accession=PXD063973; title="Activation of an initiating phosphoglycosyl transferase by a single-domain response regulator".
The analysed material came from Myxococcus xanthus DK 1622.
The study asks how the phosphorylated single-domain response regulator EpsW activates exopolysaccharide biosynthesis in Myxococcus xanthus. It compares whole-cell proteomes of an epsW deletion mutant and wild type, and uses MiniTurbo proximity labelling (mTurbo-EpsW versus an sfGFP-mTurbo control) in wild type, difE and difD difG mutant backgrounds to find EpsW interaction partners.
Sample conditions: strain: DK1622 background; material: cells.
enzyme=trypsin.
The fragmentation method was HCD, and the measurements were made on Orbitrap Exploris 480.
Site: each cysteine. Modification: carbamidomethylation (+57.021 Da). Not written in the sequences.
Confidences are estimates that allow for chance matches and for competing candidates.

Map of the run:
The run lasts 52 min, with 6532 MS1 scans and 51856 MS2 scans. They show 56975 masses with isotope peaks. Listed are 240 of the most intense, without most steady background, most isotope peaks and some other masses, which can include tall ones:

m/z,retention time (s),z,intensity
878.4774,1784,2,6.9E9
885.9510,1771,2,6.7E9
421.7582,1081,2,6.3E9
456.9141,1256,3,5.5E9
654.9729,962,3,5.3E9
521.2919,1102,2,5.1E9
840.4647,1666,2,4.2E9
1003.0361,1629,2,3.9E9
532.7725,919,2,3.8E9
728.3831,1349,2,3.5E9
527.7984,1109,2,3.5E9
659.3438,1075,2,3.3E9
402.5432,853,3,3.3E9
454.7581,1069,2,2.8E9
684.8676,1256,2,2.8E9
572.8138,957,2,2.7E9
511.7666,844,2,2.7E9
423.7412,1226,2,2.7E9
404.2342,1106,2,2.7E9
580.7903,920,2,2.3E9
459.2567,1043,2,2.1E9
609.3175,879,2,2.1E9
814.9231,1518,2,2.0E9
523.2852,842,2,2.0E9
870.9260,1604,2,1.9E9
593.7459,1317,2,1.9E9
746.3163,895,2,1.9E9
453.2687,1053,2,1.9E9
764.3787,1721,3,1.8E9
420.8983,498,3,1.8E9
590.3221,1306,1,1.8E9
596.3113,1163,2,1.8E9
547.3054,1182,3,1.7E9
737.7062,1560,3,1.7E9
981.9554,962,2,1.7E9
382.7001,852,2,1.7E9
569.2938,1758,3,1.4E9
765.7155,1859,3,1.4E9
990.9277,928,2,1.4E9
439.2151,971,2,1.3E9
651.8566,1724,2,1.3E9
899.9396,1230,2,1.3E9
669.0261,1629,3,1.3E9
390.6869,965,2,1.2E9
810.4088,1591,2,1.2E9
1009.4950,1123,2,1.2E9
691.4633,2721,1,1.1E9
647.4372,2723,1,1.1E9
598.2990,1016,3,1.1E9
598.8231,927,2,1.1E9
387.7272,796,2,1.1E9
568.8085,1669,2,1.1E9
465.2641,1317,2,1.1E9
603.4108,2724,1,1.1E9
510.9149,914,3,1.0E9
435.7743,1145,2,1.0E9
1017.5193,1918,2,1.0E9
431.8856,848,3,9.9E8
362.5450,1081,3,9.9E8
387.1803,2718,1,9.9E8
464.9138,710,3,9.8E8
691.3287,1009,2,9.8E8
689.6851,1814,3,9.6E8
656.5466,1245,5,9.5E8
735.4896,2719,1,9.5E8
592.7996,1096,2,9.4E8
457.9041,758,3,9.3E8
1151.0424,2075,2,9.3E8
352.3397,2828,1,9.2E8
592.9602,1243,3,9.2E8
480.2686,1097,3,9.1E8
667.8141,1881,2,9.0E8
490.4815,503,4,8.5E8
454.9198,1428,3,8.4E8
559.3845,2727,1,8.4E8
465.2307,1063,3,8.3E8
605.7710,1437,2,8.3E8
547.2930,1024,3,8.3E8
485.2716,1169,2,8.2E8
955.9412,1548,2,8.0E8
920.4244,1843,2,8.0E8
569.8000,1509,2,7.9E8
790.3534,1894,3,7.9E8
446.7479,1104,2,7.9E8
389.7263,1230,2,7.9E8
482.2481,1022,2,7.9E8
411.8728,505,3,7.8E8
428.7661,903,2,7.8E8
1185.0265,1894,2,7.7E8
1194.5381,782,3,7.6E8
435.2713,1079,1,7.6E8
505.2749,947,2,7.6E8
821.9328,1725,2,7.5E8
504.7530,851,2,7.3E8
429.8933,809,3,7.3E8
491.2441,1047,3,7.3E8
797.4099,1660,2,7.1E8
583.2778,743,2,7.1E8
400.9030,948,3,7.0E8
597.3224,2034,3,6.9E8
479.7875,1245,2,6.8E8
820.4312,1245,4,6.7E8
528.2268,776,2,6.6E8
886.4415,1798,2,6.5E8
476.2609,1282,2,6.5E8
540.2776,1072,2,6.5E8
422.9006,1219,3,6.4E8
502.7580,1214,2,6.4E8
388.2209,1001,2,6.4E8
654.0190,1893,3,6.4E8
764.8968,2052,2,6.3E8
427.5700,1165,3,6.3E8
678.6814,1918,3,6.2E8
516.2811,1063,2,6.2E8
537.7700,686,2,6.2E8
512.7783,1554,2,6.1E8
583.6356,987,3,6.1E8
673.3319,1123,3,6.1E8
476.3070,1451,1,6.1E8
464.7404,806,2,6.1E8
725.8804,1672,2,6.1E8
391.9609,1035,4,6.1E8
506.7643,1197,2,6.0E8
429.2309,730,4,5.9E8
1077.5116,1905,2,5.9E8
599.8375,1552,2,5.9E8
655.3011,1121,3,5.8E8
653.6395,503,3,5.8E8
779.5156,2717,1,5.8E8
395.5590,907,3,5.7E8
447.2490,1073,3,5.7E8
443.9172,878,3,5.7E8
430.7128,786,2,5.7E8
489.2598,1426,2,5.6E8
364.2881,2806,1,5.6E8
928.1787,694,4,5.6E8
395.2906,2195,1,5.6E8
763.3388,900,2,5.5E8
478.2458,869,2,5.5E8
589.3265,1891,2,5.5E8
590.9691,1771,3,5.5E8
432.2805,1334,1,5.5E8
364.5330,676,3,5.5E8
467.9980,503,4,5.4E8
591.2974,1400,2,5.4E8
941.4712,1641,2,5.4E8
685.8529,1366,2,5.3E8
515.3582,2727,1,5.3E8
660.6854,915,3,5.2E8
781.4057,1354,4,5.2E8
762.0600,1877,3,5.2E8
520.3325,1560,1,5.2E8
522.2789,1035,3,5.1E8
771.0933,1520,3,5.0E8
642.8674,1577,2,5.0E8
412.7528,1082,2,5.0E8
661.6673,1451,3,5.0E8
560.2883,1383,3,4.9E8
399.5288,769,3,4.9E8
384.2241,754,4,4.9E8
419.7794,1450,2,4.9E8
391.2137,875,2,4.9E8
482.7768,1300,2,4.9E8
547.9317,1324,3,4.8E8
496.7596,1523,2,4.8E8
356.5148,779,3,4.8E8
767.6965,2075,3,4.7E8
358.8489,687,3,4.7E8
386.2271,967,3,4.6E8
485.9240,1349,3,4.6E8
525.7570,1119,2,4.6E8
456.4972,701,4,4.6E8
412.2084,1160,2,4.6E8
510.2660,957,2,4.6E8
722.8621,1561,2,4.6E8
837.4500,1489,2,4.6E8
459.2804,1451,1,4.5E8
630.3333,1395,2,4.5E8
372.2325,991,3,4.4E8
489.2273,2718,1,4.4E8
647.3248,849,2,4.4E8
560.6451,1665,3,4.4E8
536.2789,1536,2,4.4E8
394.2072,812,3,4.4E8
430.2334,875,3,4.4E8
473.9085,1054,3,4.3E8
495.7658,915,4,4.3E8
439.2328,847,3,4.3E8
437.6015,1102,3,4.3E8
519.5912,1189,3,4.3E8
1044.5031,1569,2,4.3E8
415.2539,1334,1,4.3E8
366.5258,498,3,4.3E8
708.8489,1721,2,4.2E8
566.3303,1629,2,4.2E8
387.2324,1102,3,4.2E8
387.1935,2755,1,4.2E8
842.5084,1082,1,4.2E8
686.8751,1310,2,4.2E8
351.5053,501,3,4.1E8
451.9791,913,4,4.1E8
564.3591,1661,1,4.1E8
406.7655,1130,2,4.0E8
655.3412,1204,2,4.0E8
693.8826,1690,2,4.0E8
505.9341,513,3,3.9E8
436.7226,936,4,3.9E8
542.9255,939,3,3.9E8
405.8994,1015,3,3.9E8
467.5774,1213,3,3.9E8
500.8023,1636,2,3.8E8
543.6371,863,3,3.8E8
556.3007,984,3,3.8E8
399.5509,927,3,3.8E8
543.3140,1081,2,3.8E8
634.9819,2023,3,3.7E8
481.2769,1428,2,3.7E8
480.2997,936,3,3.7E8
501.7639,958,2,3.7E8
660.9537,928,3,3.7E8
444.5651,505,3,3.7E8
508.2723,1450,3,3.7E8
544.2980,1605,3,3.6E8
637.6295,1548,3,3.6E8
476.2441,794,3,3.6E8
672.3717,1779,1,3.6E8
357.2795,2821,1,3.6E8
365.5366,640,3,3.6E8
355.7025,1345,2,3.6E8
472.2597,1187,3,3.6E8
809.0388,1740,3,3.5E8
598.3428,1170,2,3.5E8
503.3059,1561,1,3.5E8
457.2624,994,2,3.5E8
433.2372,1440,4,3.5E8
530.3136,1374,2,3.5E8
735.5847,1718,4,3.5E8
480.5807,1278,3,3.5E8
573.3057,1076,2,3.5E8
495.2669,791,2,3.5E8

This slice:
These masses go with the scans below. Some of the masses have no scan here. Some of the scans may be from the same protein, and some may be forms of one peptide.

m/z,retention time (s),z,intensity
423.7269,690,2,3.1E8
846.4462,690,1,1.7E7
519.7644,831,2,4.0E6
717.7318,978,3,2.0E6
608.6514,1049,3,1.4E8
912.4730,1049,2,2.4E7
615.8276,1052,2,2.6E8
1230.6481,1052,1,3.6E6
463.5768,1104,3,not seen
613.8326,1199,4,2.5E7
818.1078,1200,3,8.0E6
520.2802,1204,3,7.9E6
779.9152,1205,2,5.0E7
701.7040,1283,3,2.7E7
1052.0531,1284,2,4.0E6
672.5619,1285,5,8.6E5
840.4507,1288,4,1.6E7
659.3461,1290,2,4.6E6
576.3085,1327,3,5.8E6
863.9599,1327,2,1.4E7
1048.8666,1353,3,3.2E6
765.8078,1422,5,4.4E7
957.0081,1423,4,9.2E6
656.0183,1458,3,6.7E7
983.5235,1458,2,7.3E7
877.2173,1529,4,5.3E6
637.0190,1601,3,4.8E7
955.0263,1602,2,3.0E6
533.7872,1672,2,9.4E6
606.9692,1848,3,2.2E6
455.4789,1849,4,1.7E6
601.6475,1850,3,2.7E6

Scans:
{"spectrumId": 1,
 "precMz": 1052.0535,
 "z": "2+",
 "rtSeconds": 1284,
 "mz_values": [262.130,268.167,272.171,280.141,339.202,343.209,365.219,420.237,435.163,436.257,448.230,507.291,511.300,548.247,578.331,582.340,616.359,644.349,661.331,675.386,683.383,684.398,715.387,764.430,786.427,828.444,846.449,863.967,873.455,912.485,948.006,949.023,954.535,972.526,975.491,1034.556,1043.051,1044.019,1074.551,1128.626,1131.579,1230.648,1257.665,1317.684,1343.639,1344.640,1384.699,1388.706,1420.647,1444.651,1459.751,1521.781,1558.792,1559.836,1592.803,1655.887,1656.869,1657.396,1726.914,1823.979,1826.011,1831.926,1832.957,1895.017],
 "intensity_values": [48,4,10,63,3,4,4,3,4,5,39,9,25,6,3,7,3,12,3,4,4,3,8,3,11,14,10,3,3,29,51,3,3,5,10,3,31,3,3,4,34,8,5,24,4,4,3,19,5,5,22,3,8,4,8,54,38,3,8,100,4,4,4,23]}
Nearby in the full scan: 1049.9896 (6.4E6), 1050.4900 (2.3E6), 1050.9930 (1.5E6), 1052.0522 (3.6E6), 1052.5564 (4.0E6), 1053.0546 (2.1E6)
Putative peptide: HAAPAPVAASVGVEYTAPAAPR - 0.99
Source protein: Biotin carboxyl carrier protein of acetyl-CoA carboxylase (accB, Q1D0B8)
Marked peaks: {"y2": 272.171, "y3": 343.209, "y5": 511.300, "y6": 582.340, "y7": 683.383, "y8": 846.449, "y9": 975.491, "y10": 1074.551, "y11": 1131.579, "y12": 1230.648, "y13": 1317.684, "y14": 1388.706, "y15": 1459.751, "y17": 1655.887, "y17^2": 828.444, "y18": 1726.914, "y18^2": 863.967, "y19": 1823.979, "y19^2": 912.485, "y20": 1895.017, "y20^2": 948.006, "b3": 280.141, "b5": 448.230, "b7": 644.349, "b8": 715.387, "b9": 786.427, "b10": 873.455, "b11": 972.526, "b13": 1128.626, "b14": 1257.665, "b16": 1521.781, "b17": 1592.803, "b20": 1831.926, "b3-18": 262.130, "a5": 420.237, "a7": 616.359, "p-18^2": 1043.051, "internal APV": 268.167, "internal APVA": 339.202, "internal PAPV": 365.219, "internal PAPVA": 436.257, "internal PAPVAA": 507.291}

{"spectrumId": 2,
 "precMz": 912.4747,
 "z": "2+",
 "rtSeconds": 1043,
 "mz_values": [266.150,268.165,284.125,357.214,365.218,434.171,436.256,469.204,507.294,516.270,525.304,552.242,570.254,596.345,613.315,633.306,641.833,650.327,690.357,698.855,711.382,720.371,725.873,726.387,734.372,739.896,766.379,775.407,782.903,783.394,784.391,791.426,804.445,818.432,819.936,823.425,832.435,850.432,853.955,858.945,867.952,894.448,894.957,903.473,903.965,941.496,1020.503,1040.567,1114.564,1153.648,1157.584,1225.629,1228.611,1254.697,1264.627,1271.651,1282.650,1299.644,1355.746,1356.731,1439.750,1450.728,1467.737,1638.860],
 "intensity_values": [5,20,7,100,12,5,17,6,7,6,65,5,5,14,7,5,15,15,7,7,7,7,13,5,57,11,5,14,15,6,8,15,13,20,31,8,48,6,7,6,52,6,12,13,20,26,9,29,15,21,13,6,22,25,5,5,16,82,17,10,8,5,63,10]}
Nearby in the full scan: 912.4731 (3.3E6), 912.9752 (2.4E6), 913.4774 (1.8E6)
Putative peptide: GQGPETTIVHHAAPAPVAA - 0.99
Source protein: Biotin carboxyl carrier protein of acetyl-CoA carboxylase (accB, Q1D0B8)
Marked peaks: {"y4": 357.214, "y6": 525.304, "y7": 596.345, "y9": 804.445, "y10": 941.496, "y11": 1040.567, "y12": 1153.648, "y13": 1254.697, "y14": 1355.746, "y16^2": 791.426, "y17": 1638.860, "y17^2": 819.936, "b5": 469.204, "b6": 570.254, "b8": 784.391, "b12": 1228.611, "b13": 1299.644, "b13^2": 650.327, "b14^2": 698.855, "b15": 1467.737, "b15^2": 734.372, "b16^2": 782.903, "b17^2": 832.435, "b18^2": 867.952, "b6-18": 552.242, "b8-18": 766.379, "b17-18^2": 823.425, "b18-18^2": 858.945, "a13": 1271.651, "a15": 1439.750, "p-18^2": 903.473, "p-17^2": 903.965, "internal PAP": 266.150, "internal APV": 268.165, "internal GPE": 284.125, "internal PAPV": 365.218, "internal PAPVA": 436.256}

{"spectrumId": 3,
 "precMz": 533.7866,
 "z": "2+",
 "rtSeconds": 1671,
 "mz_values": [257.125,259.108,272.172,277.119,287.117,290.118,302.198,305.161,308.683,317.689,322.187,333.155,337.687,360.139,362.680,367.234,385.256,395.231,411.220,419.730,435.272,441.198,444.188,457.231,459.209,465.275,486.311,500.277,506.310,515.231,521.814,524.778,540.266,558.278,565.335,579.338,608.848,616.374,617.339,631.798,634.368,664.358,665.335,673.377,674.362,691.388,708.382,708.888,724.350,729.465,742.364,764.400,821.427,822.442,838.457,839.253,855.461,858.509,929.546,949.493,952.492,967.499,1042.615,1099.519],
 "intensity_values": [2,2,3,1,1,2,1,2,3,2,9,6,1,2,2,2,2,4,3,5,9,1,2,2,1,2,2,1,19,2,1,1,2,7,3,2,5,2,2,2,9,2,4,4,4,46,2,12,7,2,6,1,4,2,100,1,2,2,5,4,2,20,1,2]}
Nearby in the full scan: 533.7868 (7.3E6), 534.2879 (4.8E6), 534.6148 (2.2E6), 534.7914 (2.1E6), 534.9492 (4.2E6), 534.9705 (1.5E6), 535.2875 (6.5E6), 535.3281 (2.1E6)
Putative peptide: VEFGQALFR - 0.99
Source protein: Biotin carboxyl carrier protein of acetyl-CoA carboxylase (accB, Q1D0B8)
Marked peaks: {"y2": 322.187, "y3": 435.272, "y4": 506.310, "y5": 634.368, "y5^2": 317.689, "y6": 691.388, "y7": 838.457, "y7^2": 419.730, "y8": 967.499, "y2-17": 305.161, "y5-17": 617.339, "y6-17": 674.362, "y6-17^2": 337.687, "y7-17": 821.427, "y7-17^2": 411.220, "y8-18": 949.493, "p-18^2": 524.778, "internal GQA": 257.125, "internal EF-18": 259.108, "internal EF": 277.119, "internal FGQ": 333.155}

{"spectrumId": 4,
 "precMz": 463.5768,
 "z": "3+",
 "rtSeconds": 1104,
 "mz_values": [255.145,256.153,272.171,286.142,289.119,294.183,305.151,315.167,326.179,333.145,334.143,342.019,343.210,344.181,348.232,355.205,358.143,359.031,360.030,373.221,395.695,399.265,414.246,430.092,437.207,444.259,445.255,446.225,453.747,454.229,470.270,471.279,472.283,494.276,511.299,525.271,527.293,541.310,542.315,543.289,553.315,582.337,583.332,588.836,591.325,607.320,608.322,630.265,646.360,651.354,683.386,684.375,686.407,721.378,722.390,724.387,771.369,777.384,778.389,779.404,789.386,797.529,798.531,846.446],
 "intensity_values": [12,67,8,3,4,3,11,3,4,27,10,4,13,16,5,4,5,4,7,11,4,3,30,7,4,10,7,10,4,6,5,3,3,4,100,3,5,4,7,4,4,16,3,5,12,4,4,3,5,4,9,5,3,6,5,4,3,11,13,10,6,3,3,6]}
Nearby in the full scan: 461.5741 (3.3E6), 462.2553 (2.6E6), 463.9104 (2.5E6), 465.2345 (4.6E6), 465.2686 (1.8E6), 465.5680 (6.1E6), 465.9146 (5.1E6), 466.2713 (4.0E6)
Relative to scan 1, this peptide measures about 714.38 Da lighter. Shared peaks include scan 1's y2, y3, y5, y6, y7 and y8.
Putative peptide: ASVGVEYTAPAAPR - 0.99
Source protein: Biotin carboxyl carrier protein of acetyl-CoA carboxylase (accB, Q1D0B8)
Marked peaks: {"y2": 272.171, "y3": 343.210, "y4": 414.246, "y5": 511.299, "y5^2": 256.153, "y6": 582.337, "y7": 683.386, "y8": 846.446, "b4": 315.167, "y2-17": 255.145, "y3-17": 326.179, "y5-17": 494.276, "y12-17^2": 607.320, "b6-18": 525.271, "b8-18": 789.386, "internal GVE": 286.142}

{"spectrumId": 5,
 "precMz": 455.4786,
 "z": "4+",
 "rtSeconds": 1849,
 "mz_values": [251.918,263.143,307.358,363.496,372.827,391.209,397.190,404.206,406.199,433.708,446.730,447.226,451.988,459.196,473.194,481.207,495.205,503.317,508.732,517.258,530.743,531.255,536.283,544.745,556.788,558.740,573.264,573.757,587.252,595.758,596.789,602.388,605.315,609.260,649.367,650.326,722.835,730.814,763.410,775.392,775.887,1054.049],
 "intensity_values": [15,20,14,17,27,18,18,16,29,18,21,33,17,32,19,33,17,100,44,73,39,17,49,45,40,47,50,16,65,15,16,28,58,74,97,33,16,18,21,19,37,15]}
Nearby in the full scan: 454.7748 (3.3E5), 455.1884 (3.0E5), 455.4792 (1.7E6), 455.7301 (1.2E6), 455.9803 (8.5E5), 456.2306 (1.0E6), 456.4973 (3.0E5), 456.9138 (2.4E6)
Putative peptide: TPAPDQPPFVEVGSIVK and a calcium ion in place of two protons (+37.947 Da), position not fixed by the fragments - 0.40
Source protein: Biotin carboxyl carrier protein of acetyl-CoA carboxylase (accB, Q1D0B8), if the peptide is right
Marked peaks: {"y5": 503.317, "y6": 602.388, "y10^2": 556.788, "y11^2": 605.315, "y14^2": 775.392}

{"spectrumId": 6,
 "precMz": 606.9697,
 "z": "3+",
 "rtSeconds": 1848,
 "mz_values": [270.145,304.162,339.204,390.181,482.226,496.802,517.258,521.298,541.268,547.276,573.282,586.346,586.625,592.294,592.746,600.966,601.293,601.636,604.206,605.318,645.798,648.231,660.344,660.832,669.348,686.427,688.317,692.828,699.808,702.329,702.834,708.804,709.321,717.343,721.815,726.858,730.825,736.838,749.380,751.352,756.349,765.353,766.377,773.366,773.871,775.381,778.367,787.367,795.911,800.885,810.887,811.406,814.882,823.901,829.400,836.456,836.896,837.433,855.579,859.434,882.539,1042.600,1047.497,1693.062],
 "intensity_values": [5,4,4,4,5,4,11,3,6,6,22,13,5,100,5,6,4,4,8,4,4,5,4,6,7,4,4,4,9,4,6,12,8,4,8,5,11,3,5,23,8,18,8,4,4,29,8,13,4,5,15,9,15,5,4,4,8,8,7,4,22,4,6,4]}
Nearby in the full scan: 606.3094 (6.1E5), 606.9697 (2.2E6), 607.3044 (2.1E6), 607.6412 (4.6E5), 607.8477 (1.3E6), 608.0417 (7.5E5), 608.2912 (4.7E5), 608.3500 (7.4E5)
Putative peptide: TPAPDQPPFVEVGSIVK + a calcium ion in place of two protons (+37.947 Da) (site open) - 0.40
Source protein: Biotin carboxyl carrier protein of acetyl-CoA carboxylase (accB, Q1D0B8), if the peptide is right
Marked peaks: {"y11^2": 605.318, "y12^2": 669.348, "y13^2": 726.858, "y14^2": 775.381, "y14^3": 517.258, "y15^2": 810.887, "y16^2": 859.434, "b3": 270.145, "b5": 482.226, "y7-18": 751.352, "y12-18^2": 660.344, "y12-17^2": 660.832, "y14-18^2": 766.377, "b8-17": 787.367, "p-18^3": 600.966, "p-17^3": 601.293}

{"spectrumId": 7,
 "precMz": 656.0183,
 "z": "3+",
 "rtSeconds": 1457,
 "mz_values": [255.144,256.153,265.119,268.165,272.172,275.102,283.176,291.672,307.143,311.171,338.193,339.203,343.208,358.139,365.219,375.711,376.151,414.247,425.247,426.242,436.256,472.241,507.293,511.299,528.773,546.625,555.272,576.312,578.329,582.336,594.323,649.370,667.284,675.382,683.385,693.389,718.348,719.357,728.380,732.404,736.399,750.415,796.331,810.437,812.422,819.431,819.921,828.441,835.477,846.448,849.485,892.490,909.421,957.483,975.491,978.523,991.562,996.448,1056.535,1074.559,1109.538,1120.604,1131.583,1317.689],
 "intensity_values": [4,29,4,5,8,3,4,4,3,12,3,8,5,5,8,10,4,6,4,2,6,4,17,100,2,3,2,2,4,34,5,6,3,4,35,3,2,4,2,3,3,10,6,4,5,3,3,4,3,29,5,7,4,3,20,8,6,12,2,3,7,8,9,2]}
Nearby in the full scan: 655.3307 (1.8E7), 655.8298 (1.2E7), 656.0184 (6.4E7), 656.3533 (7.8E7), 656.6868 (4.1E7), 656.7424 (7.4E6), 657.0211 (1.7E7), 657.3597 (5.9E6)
Relative to scan 1, this peptide measures about 137.06 Da lighter. The peaks in common include scan 1's y6, y7, y8, y9, y10, y11, y13 and y17^2. Shifted by that mass: that scan's b5 to 311.171 (b4 here), b7 to 507.293 (b6 here), b8 to 578.329 (b7 here), b9 to 649.370 (b8 here), b10 to 736.399 (b9 here).
Putative peptide: AAPAPVAASVGVEYTAPAAPR - 0.99
Source protein: Biotin carboxyl carrier protein of acetyl-CoA carboxylase (accB, Q1D0B8)
Marked peaks: {"y2": 272.172, "y3": 343.208, "y4": 414.247, "y5": 511.299, "y5^2": 256.153, "y6": 582.336, "y6^2": 291.672, "y7": 683.385, "y8": 846.448, "y9": 975.491, "y10": 1074.559, "y11": 1131.583, "y13": 1317.689, "y17^2": 828.441, "y18^3": 576.312, "b4": 311.171, "b6": 507.293, "b7": 578.329, "b8": 649.370, "b9": 736.399, "b11": 892.490, "b12": 991.562, "b13": 1120.604, "y2-17": 255.144, "y9-18": 957.483, "y10-18^2": 528.773, "y17-18^2": 819.431, "a4": 283.176, "internal YT": 265.119, "internal APV": 268.165, "internal APVA": 339.203, "internal PAPV": 365.219, "internal PAPVA": 436.256}

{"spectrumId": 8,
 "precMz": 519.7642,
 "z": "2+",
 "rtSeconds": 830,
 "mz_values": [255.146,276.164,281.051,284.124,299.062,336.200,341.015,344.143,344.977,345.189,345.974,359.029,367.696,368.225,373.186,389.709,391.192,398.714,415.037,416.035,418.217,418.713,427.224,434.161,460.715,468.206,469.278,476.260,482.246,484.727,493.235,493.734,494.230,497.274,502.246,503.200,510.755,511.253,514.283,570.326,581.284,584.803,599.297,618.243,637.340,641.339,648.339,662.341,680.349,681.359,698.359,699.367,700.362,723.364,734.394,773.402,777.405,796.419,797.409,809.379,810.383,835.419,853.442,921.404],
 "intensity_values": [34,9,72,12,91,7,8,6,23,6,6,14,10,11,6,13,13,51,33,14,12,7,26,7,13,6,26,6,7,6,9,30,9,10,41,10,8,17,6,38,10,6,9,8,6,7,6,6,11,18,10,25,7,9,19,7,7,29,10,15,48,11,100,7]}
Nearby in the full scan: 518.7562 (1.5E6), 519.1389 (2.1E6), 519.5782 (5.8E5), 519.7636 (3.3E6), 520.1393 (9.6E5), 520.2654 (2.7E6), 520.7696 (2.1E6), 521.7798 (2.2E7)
Against scan 2, this peptide measures about 785.42 Da lighter. Shifted by that mass, divided by the ion's charge: scan 2's y11 to 255.146 (y2 here), y12 to 368.225 (y3 here), y13 to 469.278 (y4 here), y14 to 570.326 (y5 here), y16^2 to 398.714 (y7^2 here).
Putative peptide: GQGPETTIVH - 0.99
Source protein: Biotin carboxyl carrier protein of acetyl-CoA carboxylase (accB, Q1D0B8)
Marked peaks: {"y2": 255.146, "y3": 368.225, "y4": 469.278, "y5": 570.326, "y6": 699.367, "y7": 796.419, "y7^2": 398.714, "y8": 853.442, "y8^2": 427.224, "y6-18": 681.359, "y7-18^2": 389.709, "y8-18^2": 418.217, "y9-18^2": 482.246, "p-18^2": 510.755, "p-17^2": 511.253, "internal GPE": 284.124}

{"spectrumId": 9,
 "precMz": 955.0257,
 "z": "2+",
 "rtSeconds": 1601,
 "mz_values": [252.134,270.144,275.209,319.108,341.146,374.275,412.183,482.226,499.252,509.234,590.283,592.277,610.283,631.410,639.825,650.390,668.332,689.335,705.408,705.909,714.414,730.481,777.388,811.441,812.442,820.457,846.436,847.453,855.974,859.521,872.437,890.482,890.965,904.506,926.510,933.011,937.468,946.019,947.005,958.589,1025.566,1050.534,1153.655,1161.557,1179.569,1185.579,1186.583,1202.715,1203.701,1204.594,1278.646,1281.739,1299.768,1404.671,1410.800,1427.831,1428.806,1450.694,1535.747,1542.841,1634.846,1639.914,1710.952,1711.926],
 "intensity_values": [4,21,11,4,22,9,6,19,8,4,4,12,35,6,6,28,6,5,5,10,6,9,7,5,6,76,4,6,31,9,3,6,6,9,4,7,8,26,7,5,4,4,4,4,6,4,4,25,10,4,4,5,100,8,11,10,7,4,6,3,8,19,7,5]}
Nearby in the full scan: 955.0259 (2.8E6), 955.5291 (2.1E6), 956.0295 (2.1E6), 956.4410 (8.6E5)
Putative peptide: TPAPDQPPFVEVGSIVKK - 0.99
Source protein: Biotin carboxyl carrier protein of acetyl-CoA carboxylase (accB, Q1D0B8)
Marked peaks: {"y2": 275.209, "y3": 374.275, "y6": 631.410, "y7": 730.481, "y8": 859.521, "y9": 958.589, "y11": 1202.715, "y12": 1299.768, "y12^2": 650.390, "y13": 1427.831, "y13^2": 714.414, "y14": 1542.841, "y15": 1639.914, "y15^2": 820.457, "y16": 1710.952, "y16^2": 855.974, "y17^2": 904.506, "b3": 270.144, "b5": 482.226, "b6": 610.283, "b10": 1050.534, "b11": 1179.569, "b12": 1278.646, "b15": 1535.747, "b16": 1634.846, "y12-18": 1281.739, "y13-17": 1410.800, "y13-18^2": 705.408, "y13-17^2": 705.909, "y15-18^2": 811.441, "y16-17^2": 847.453, "b3-18": 252.134, "b6-18": 592.277, "b7-18": 689.335, "b11-18": 1161.557, "b14-18": 1404.671, "p-18^2": 946.019, "internal PDQ": 341.146, "internal APDQ": 412.183, "internal PAPDQ": 509.234}

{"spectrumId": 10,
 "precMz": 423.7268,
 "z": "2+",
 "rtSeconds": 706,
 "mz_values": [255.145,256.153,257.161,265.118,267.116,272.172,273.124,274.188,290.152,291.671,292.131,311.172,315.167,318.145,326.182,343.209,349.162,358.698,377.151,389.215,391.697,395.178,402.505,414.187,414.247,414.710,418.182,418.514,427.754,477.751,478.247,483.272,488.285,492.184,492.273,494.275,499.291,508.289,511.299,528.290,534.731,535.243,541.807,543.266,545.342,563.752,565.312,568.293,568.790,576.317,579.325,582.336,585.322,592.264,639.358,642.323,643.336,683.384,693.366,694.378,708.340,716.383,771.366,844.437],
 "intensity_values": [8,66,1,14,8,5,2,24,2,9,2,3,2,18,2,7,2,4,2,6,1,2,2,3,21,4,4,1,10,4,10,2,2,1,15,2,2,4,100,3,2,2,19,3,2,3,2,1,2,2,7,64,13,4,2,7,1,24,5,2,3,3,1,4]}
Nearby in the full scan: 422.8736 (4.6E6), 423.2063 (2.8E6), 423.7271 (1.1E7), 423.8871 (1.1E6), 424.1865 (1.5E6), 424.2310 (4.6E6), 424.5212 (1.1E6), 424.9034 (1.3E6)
Compared with scan 4, this peptide measures about 542.27 Da lighter. Recurring here: scan 4's y2, y3, y4, y5, y5^2, y6 and y7.
Putative peptide: YTAPAAPR - 0.99
Source protein: Biotin carboxyl carrier protein of acetyl-CoA carboxylase (accB, Q1D0B8)
Marked peaks: {"y2": 272.172, "y3": 343.209, "y4": 414.247, "y5": 511.299, "y5^2": 256.153, "y6": 582.336, "y6^2": 291.671, "y7": 683.384, "b2": 265.118, "y2-17": 255.145, "y3-17": 326.182, "y5-17": 494.275, "y6-17": 565.312, "b3-18": 318.145, "internal APAA": 311.172}

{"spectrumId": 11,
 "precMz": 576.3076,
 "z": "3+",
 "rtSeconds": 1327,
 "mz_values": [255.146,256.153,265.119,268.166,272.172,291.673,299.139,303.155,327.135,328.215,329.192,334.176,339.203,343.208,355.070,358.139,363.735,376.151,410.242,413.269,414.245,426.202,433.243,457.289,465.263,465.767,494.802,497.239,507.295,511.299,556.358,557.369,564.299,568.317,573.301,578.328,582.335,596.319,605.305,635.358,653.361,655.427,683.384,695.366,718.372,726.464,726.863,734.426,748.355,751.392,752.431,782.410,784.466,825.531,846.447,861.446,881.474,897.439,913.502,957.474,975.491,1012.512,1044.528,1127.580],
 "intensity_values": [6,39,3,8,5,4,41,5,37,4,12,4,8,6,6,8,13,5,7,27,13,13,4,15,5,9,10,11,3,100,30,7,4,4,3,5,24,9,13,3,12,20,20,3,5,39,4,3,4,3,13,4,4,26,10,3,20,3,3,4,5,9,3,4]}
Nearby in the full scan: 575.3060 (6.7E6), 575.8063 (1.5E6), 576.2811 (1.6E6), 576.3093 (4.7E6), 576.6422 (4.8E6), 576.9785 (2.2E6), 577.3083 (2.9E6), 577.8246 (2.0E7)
Relative to scan 7, this peptide measures about 239.13 Da lighter. Shared peaks include scan 7's y4, y5, y5^2, y6, y6^2, y7, y8 and y9. Shifted by that mass: scan 7's b6 to 268.166 (b3 here), b7 to 339.203 (b4 here), b8 to 410.242 (b5 here), b11 to 653.361 (b8 here), b12 to 752.431 (b9 here).
Putative peptide: APVAASVGVEYTAPAAPR - 0.99
Source protein: Biotin carboxyl carrier protein of acetyl-CoA carboxylase (accB, Q1D0B8)
Marked peaks: {"y2": 272.172, "y3": 343.208, "y4": 414.245, "y5": 511.299, "y5^2": 256.153, "y6": 582.335, "y6^2": 291.673, "y7": 683.384, "y8": 846.447, "y9": 975.491, "b3": 268.166, "b4": 339.203, "b5": 410.242, "b8": 653.361, "b9": 752.431, "b10": 881.474, "b11": 1044.528, "y2-17": 255.146, "y9-18": 957.474, "b7-18": 578.328, "b9-18": 734.426, "b12-18": 1127.580, "internal YT": 265.119}

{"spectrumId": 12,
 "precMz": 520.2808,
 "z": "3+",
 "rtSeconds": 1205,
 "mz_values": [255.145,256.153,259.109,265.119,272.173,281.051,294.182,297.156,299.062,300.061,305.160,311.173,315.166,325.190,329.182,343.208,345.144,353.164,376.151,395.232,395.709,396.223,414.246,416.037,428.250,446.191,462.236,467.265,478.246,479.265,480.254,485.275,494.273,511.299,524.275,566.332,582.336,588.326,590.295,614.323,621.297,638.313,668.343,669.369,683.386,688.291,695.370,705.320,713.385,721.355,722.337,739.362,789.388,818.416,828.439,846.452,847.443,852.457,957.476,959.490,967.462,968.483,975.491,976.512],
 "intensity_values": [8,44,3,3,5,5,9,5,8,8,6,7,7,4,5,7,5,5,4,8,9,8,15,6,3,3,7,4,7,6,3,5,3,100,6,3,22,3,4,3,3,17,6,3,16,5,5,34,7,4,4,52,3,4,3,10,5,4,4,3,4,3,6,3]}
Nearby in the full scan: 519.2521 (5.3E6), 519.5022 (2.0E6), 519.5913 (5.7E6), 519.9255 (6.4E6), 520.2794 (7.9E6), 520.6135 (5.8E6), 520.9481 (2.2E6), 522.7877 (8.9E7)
Against scan 11, this peptide measures about 168.08 Da lighter. The peaks in common include that scan's y3, y4, y5, y5^2, y6, y7, y8 and y9. Shifted by that mass: that scan's b8 to 485.275 (b6 here), b10 to 713.385 (b8 here).
Putative peptide: VAASVGVEYTAPAAPR - 0.99
Source protein: Biotin carboxyl carrier protein of acetyl-CoA carboxylase (accB, Q1D0B8)
Marked peaks: {"y2": 272.173, "y3": 343.208, "y4": 414.246, "y5": 511.299, "y5^2": 256.153, "y6": 582.336, "y7": 683.386, "y8": 846.452, "y9": 975.491, "b4": 329.182, "b5": 428.250, "b6": 485.275, "b8": 713.385, "y2-17": 255.145, "y5-17": 494.273, "y8-18": 828.439, "y9-18": 957.476, "b4-18": 311.173, "b6-18": 467.265, "b7-18": 566.332, "b8-18": 695.370, "b10-18": 959.490, "internal YT": 265.119, "internal ASVG": 315.166}

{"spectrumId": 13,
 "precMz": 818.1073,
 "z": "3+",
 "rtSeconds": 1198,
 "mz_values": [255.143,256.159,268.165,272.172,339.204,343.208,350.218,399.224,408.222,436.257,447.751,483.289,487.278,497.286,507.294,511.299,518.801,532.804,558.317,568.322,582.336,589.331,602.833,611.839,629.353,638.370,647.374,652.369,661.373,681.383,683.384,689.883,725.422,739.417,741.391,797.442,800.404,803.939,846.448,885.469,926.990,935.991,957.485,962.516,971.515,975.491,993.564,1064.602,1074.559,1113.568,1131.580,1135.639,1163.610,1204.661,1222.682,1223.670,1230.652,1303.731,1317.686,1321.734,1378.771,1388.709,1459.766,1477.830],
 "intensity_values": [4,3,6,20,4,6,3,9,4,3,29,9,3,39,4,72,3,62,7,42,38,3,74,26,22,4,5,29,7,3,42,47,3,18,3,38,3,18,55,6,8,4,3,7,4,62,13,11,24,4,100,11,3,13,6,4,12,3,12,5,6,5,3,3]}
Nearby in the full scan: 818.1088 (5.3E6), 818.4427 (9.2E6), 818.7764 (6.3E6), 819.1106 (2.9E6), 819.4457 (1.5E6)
Against scan 1, the neutral mass is about 349.21 Da heavier. The peaks in common include scan 1's y8, y9, y10, y11, y12, y13, y14 and y15. Moved by the same mass: scan 1's b3 to 629.353 (b6 here), b5 to 797.442 (b8 here), b7 to 993.564 (b10 here), b8 to 1064.602 (b11 here), b9 to 1135.639 (b12 here).
Putative peptide: IVHHAAPAPVAASVGVEYTAPAAPR - 0.99
Source protein: Biotin carboxyl carrier protein of acetyl-CoA carboxylase (accB, Q1D0B8)
Marked peaks: {"y2": 272.172, "y3": 343.208, "y5": 511.299, "y6": 582.336, "y7": 683.384, "y8": 846.448, "y9": 975.491, "y10": 1074.559, "y11": 1131.580, "y12": 1230.652, "y13": 1317.686, "y14": 1388.709, "y15": 1459.766, "b3": 350.218, "b4": 487.278, "b5": 558.317, "b6": 629.353, "b8": 797.442, "b8^2": 399.224, "b9^2": 447.751, "b10": 993.564, "b10^2": 497.286, "b11": 1064.602, "b11^2": 532.804, "b12": 1135.639, "b12^2": 568.322, "b13^2": 611.839, "b14": 1321.734, "b14^2": 661.373, "b15": 1378.771, "b15^2": 689.883, "b16": 1477.830, "b16^2": 739.417, "b17^2": 803.939, "b18^2": 885.469, "b19^2": 935.991, "b20^2": 971.515, "y2-17": 255.143, "y9-18": 957.485, "y11-18": 1113.568, "b13-18": 1204.661, "b13-18^2": 602.833, "b14-18": 1303.731, "b14-18^2": 652.369, "b19-18^2": 926.990, "b20-18^2": 962.516, "internal APV": 268.165, "internal APVA": 339.204, "internal PAPVA": 436.257, "internal PAPVAA": 507.294}

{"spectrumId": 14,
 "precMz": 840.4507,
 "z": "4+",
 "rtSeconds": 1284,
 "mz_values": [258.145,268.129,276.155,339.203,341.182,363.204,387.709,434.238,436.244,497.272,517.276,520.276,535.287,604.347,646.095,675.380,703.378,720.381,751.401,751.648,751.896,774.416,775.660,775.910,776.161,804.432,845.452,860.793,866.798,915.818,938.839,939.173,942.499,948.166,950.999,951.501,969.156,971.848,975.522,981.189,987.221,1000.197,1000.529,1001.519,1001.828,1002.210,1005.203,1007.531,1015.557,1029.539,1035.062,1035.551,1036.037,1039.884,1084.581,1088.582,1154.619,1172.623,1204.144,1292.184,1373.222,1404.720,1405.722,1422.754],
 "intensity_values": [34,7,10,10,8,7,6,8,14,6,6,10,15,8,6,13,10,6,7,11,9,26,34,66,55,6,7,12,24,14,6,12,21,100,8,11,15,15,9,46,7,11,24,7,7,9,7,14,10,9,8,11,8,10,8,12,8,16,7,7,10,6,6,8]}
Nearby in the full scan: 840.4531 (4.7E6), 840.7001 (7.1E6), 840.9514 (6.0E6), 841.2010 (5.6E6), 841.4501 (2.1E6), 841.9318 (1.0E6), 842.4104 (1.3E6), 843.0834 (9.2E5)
Putative peptide: VAAPPPAATPAAPAPAAEKPVEKPGHQVTSPFVGT - 0.90
Source protein: Biotin carboxyl carrier protein of acetyl-CoA carboxylase (accB, Q1D0B8)
Marked peaks: {"y3": 276.155, "y5": 520.276, "y21^2": 1088.582, "y23^2": 1172.623, "y26^2": 1292.184, "y31^3": 1007.531, "y32^3": 1039.884, "b4": 339.203, "b7": 604.347, "b8": 675.380, "b12": 1015.557, "b17": 1422.754, "y3-18": 258.145, "y29-18^2": 1404.720, "b26-17^2": 1204.144}

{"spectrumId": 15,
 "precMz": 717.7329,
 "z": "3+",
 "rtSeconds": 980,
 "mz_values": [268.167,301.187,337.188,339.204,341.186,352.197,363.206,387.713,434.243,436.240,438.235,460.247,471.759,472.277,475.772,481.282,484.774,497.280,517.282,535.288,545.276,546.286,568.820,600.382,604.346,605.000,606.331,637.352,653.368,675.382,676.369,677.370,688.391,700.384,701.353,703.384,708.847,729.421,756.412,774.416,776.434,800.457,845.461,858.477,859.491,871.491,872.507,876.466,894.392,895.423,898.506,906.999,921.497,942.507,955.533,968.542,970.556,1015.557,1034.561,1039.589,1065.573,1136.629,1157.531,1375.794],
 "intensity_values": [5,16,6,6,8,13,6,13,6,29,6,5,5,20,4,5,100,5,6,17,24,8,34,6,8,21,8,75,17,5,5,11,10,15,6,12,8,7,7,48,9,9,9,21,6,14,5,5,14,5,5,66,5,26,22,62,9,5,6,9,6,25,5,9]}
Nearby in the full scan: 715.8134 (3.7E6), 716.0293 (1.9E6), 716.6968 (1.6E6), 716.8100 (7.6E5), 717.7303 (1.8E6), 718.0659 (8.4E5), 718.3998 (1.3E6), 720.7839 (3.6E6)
Against scan 14, this peptide measures about 1207.60 Da lighter. Shared peaks include that scan's b4, b7, b8 and b12. Moved by the same mass, divided by the ion's charge: scan 14's y21^2 to 484.774 (y9^2 here), y23^2 to 568.820 (y11^2 here), y26^2 to 688.391 (y14^2 here), y32^3 to 637.352 (y20^3 here).
Putative peptide: VAAPPPAATPAAPAPAAEKPVEK - 0.99
Source protein: Biotin carboxyl carrier protein of acetyl-CoA carboxylase (accB, Q1D0B8)
Marked peaks: {"y4": 472.277, "y5": 600.382, "y6": 729.421, "y7": 800.457, "y8": 871.491, "y8^2": 436.240, "y9": 968.542, "y9^2": 484.774, "y10": 1039.589, "y11": 1136.629, "y11^2": 568.820, "y14^2": 688.391, "y16^2": 774.416, "y18^2": 858.477, "y19^2": 906.999, "y20^2": 955.533, "y20^3": 637.352, "b4": 339.204, "b7": 604.346, "b8": 675.382, "b9": 776.434, "b12": 1015.557, "y9-18^2": 475.772, "internal AAPP": 337.188, "internal APPP": 363.206, "internal PPPAA": 434.243, "internal PPAAT": 438.235, "internal PPPAAT": 535.288}

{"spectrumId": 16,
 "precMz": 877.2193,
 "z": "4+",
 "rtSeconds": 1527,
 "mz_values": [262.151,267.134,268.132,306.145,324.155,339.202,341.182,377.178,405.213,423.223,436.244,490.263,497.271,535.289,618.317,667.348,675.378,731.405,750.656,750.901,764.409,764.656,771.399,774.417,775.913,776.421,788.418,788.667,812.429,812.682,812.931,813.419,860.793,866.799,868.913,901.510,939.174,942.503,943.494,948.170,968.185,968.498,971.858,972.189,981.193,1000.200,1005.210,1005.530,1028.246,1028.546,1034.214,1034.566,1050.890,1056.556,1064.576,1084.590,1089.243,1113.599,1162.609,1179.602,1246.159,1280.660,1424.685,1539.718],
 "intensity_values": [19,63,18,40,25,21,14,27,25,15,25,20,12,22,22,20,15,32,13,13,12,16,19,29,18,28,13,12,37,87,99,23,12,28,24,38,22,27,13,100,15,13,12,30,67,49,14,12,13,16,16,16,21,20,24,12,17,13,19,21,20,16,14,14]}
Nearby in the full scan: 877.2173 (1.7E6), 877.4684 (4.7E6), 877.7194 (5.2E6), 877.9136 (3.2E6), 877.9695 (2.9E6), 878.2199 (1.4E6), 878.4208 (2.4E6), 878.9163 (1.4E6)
Relative to scan 14, the neutral mass is about 147.07 Da heavier. Shared peaks include scan 14's b4 and b8. Moved by the same mass, divided by the ion's charge: that scan's y3 to 423.223 (y4 here), y5 to 667.348 (y6 here), y23^2 to 1246.159 (y24^2 here), y31^3 to 1056.556 (y32^3 here).
Putative peptide: VAAPPPAATPAAPAPAAEKPVEKPGHQVTSPFVGTF - 0.90
Source protein: Biotin carboxyl carrier protein of acetyl-CoA carboxylase (accB, Q1D0B8)
Marked peaks: {"y2": 267.134, "y3": 324.155, "y4": 423.223, "y6": 667.348, "y21^2": 1113.599, "y24^2": 1246.159, "y29^3": 968.185, "y32^3": 1056.556, "b4": 339.202, "b8": 675.378, "b9": 776.421, "b32^3": 1028.546, "y3-18": 306.145, "y4-18": 405.213, "internal PAAT": 341.182, "internal PAAEK": 497.271, "internal PPPAAT": 535.289}

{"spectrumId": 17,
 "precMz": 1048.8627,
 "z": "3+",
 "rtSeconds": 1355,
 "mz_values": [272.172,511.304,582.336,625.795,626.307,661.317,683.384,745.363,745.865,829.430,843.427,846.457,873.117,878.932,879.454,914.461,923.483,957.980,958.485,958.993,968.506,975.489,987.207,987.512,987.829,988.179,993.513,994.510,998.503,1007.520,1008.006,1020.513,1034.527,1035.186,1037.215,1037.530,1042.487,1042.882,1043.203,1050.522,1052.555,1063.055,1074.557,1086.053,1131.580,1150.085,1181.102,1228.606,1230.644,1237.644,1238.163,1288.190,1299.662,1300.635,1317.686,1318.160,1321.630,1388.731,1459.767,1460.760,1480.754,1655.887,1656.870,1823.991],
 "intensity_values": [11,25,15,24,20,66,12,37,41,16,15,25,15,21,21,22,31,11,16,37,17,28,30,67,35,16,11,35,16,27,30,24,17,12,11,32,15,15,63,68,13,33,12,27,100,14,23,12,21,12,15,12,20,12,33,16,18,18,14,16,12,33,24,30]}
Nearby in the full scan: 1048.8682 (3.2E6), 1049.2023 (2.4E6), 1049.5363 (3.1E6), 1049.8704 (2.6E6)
Putative peptide: no confident match

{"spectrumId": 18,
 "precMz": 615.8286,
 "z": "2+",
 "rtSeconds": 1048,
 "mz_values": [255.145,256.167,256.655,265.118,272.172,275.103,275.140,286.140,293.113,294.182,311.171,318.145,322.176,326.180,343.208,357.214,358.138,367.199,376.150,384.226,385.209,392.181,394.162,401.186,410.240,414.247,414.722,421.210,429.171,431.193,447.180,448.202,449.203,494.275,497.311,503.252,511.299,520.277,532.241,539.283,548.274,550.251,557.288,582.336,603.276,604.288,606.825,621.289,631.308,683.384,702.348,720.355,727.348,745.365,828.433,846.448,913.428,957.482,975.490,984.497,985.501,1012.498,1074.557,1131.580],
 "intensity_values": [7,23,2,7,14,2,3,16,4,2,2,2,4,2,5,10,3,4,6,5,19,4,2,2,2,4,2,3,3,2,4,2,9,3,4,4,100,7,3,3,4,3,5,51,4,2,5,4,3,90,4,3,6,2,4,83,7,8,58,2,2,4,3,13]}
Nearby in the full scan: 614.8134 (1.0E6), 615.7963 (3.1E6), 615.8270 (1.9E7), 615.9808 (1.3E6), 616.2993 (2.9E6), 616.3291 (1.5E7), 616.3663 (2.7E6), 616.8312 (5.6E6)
Compared with scan 4, this peptide measures about 158.07 Da lighter. The peaks in common include that scan's y2, y3, y4, y5, y6, y7 and y8.
Putative peptide: VGVEYTAPAAPR - 0.99
Source protein: Biotin carboxyl carrier protein of acetyl-CoA carboxylase (accB, Q1D0B8)
Marked peaks: {"y2": 272.172, "y3": 343.208, "y4": 414.247, "y5": 511.299, "y6": 582.336, "y7": 683.384, "y8": 846.448, "y9": 975.490, "y10": 1074.557, "y11": 1131.580, "b3": 256.167, "b4": 385.209, "b5": 548.274, "b7": 720.355, "y2-17": 255.145, "y3-17": 326.180, "y5-17": 494.275, "y8-18": 828.433, "y8-18^2": 414.722, "y9-18": 957.482, "y11-18^2": 557.288, "b4-18": 367.199, "b6-18": 631.308, "b7-18": 702.348, "a4": 357.214, "a5": 520.277, "p-18^2": 606.825, "internal YT": 265.118, "internal EY-18": 275.103, "internal GVE": 286.140, "internal EY": 293.113, "internal APAA": 311.171, "internal EYT-18": 376.150, "internal VEY": 392.181, "internal EYT": 394.162, "internal GVEY": 449.203}

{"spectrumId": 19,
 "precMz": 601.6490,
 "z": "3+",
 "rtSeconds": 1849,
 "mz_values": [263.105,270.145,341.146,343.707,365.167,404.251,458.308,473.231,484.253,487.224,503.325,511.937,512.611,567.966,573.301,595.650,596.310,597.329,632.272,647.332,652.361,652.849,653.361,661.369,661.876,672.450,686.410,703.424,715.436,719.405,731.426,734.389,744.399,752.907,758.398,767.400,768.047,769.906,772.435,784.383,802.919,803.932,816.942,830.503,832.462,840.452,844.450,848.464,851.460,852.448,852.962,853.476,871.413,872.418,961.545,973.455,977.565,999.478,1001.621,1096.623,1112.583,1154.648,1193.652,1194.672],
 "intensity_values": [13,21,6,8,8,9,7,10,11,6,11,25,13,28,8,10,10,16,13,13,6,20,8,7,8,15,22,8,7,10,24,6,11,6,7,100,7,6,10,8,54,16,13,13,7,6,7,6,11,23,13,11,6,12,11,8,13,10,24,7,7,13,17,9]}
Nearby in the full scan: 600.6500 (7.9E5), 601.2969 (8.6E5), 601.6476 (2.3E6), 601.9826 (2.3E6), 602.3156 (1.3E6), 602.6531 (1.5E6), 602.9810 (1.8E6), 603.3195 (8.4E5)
Putative peptide: unknown

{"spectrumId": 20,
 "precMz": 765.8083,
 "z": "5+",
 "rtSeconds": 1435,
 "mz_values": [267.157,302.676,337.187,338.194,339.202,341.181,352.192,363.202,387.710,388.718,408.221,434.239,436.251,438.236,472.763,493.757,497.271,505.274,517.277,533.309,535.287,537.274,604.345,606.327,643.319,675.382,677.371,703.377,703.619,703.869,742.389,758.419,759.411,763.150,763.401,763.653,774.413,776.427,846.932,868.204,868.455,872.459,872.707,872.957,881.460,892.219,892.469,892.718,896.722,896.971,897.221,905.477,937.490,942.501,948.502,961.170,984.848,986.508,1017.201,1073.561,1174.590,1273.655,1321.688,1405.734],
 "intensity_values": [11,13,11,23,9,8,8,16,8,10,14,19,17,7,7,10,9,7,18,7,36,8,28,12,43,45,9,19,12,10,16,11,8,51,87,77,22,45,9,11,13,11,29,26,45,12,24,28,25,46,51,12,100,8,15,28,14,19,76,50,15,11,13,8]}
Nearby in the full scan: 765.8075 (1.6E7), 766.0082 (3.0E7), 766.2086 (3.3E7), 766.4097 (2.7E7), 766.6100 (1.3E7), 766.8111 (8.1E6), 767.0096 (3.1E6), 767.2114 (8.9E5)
Relative to scan 16, this peptide measures about 319.16 Da heavier. Recurring here: scan 16's b4, b8 and b9. Shifted by that mass, divided by the ion's charge: scan 16's y3 to 643.319 (y5 here), y4 to 742.389 (y6 here), y6 to 986.508 (y8 here), y24^2 to 1405.734 (y26^2 here).
Putative peptide: VAAPPPAATPAAPAPAAEKPVEKPGHQVTSPFVGTFYR - 0.90
Source protein: Biotin carboxyl carrier protein of acetyl-CoA carboxylase (accB, Q1D0B8)
Marked peaks: {"y5": 643.319, "y6": 742.389, "y8": 986.508, "y8^2": 493.757, "y9^2": 537.274, "y10": 1174.590, "y11": 1273.655, "y15^2": 846.932, "y24^2": 1321.688, "y24^3": 881.460, "y26^2": 1405.734, "y26^3": 937.490, "y27^3": 961.170, "y28^3": 984.848, "y29^3": 1017.201, "b4": 339.202, "b5": 436.251, "b6": 533.309, "b7": 604.345, "b8": 675.382, "b9": 776.427, "b9-18": 758.419, "internal AAPP": 337.187, "internal PAAT": 341.181, "internal APPP": 363.202, "internal PAAPA": 408.221, "internal PPPAA": 434.239, "internal PPAAT": 438.236, "internal PAAEK": 497.271, "internal PAAPAP": 505.274, "internal PPPAAT": 535.287}

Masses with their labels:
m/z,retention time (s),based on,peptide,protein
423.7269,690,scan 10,YTAPAAPR,accB
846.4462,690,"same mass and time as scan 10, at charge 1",YTAPAAPR,accB
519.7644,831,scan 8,GQGPETTIVH,accB
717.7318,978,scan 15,VAAPPPAATPAAPAPAAEKPVEK,accB
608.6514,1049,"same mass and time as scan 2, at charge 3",GQGPETTIVHHAAPAPVAA,accB
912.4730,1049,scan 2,GQGPETTIVHHAAPAPVAA,accB
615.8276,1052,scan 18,VGVEYTAPAAPR,accB
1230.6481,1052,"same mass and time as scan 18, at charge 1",VGVEYTAPAAPR,accB
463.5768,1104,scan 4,ASVGVEYTAPAAPR,accB
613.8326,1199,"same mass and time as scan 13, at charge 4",IVHHAAPAPVAASVGVEYTAPAAPR,accB
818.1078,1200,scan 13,IVHHAAPAPVAASVGVEYTAPAAPR,accB
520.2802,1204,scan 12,VAASVGVEYTAPAAPR,accB
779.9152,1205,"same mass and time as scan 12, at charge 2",VAASVGVEYTAPAAPR,accB
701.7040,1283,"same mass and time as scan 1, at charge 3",HAAPAPVAASVGVEYTAPAAPR,accB
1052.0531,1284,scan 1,HAAPAPVAASVGVEYTAPAAPR,accB
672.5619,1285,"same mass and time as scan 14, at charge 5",VAAPPPAATPAAPAPAAEKPVEKPGHQVTSPFVGT,accB
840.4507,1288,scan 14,VAAPPPAATPAAPAPAAEKPVEKPGHQVTSPFVGT,accB
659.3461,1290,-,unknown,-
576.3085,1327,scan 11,APVAASVGVEYTAPAAPR,accB
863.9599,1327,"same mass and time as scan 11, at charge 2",APVAASVGVEYTAPAAPR,accB
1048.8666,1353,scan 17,unknown,-
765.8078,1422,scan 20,VAAPPPAATPAAPAPAAEKPVEKPGHQVTSPFVGTFYR,accB
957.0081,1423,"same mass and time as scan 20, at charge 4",VAAPPPAATPAAPAPAAEKPVEKPGHQVTSPFVGTFYR,accB
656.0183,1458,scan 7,AAPAPVAASVGVEYTAPAAPR,accB
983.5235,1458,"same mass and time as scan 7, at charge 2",AAPAPVAASVGVEYTAPAAPR,accB
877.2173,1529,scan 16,VAAPPPAATPAAPAPAAEKPVEKPGHQVTSPFVGTF,accB
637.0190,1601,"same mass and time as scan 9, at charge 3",TPAPDQPPFVEVGSIVKK,accB
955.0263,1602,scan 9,TPAPDQPPFVEVGSIVKK,accB
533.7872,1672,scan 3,VEFGQALFR,accB
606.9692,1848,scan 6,TPAPDQPPFVEVGSIVK + a calcium ion in place of two protons (+37.947 Da) (site open) (only a guess),"accB, if the peptide is right"
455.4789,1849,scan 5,TPAPDQPPFVEVGSIVK + a calcium ion in place of two protons (+37.947 Da) (site open) (only a guess),"accB, if the peptide is right"
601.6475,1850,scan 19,unknown,-

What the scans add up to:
- Scans 1, 2, 3, 4, 7, 8, 9, 10, 11, 12, 13, 14, 15, 16, 18 and 20: 16 peptides of Biotin carboxyl carrier protein of acetyl-CoA carboxylase (accB, Q1D0B8). These scans cover residues 65-152 and 187-195 of its 199 residues. Scans 5 and 6 may belong here too.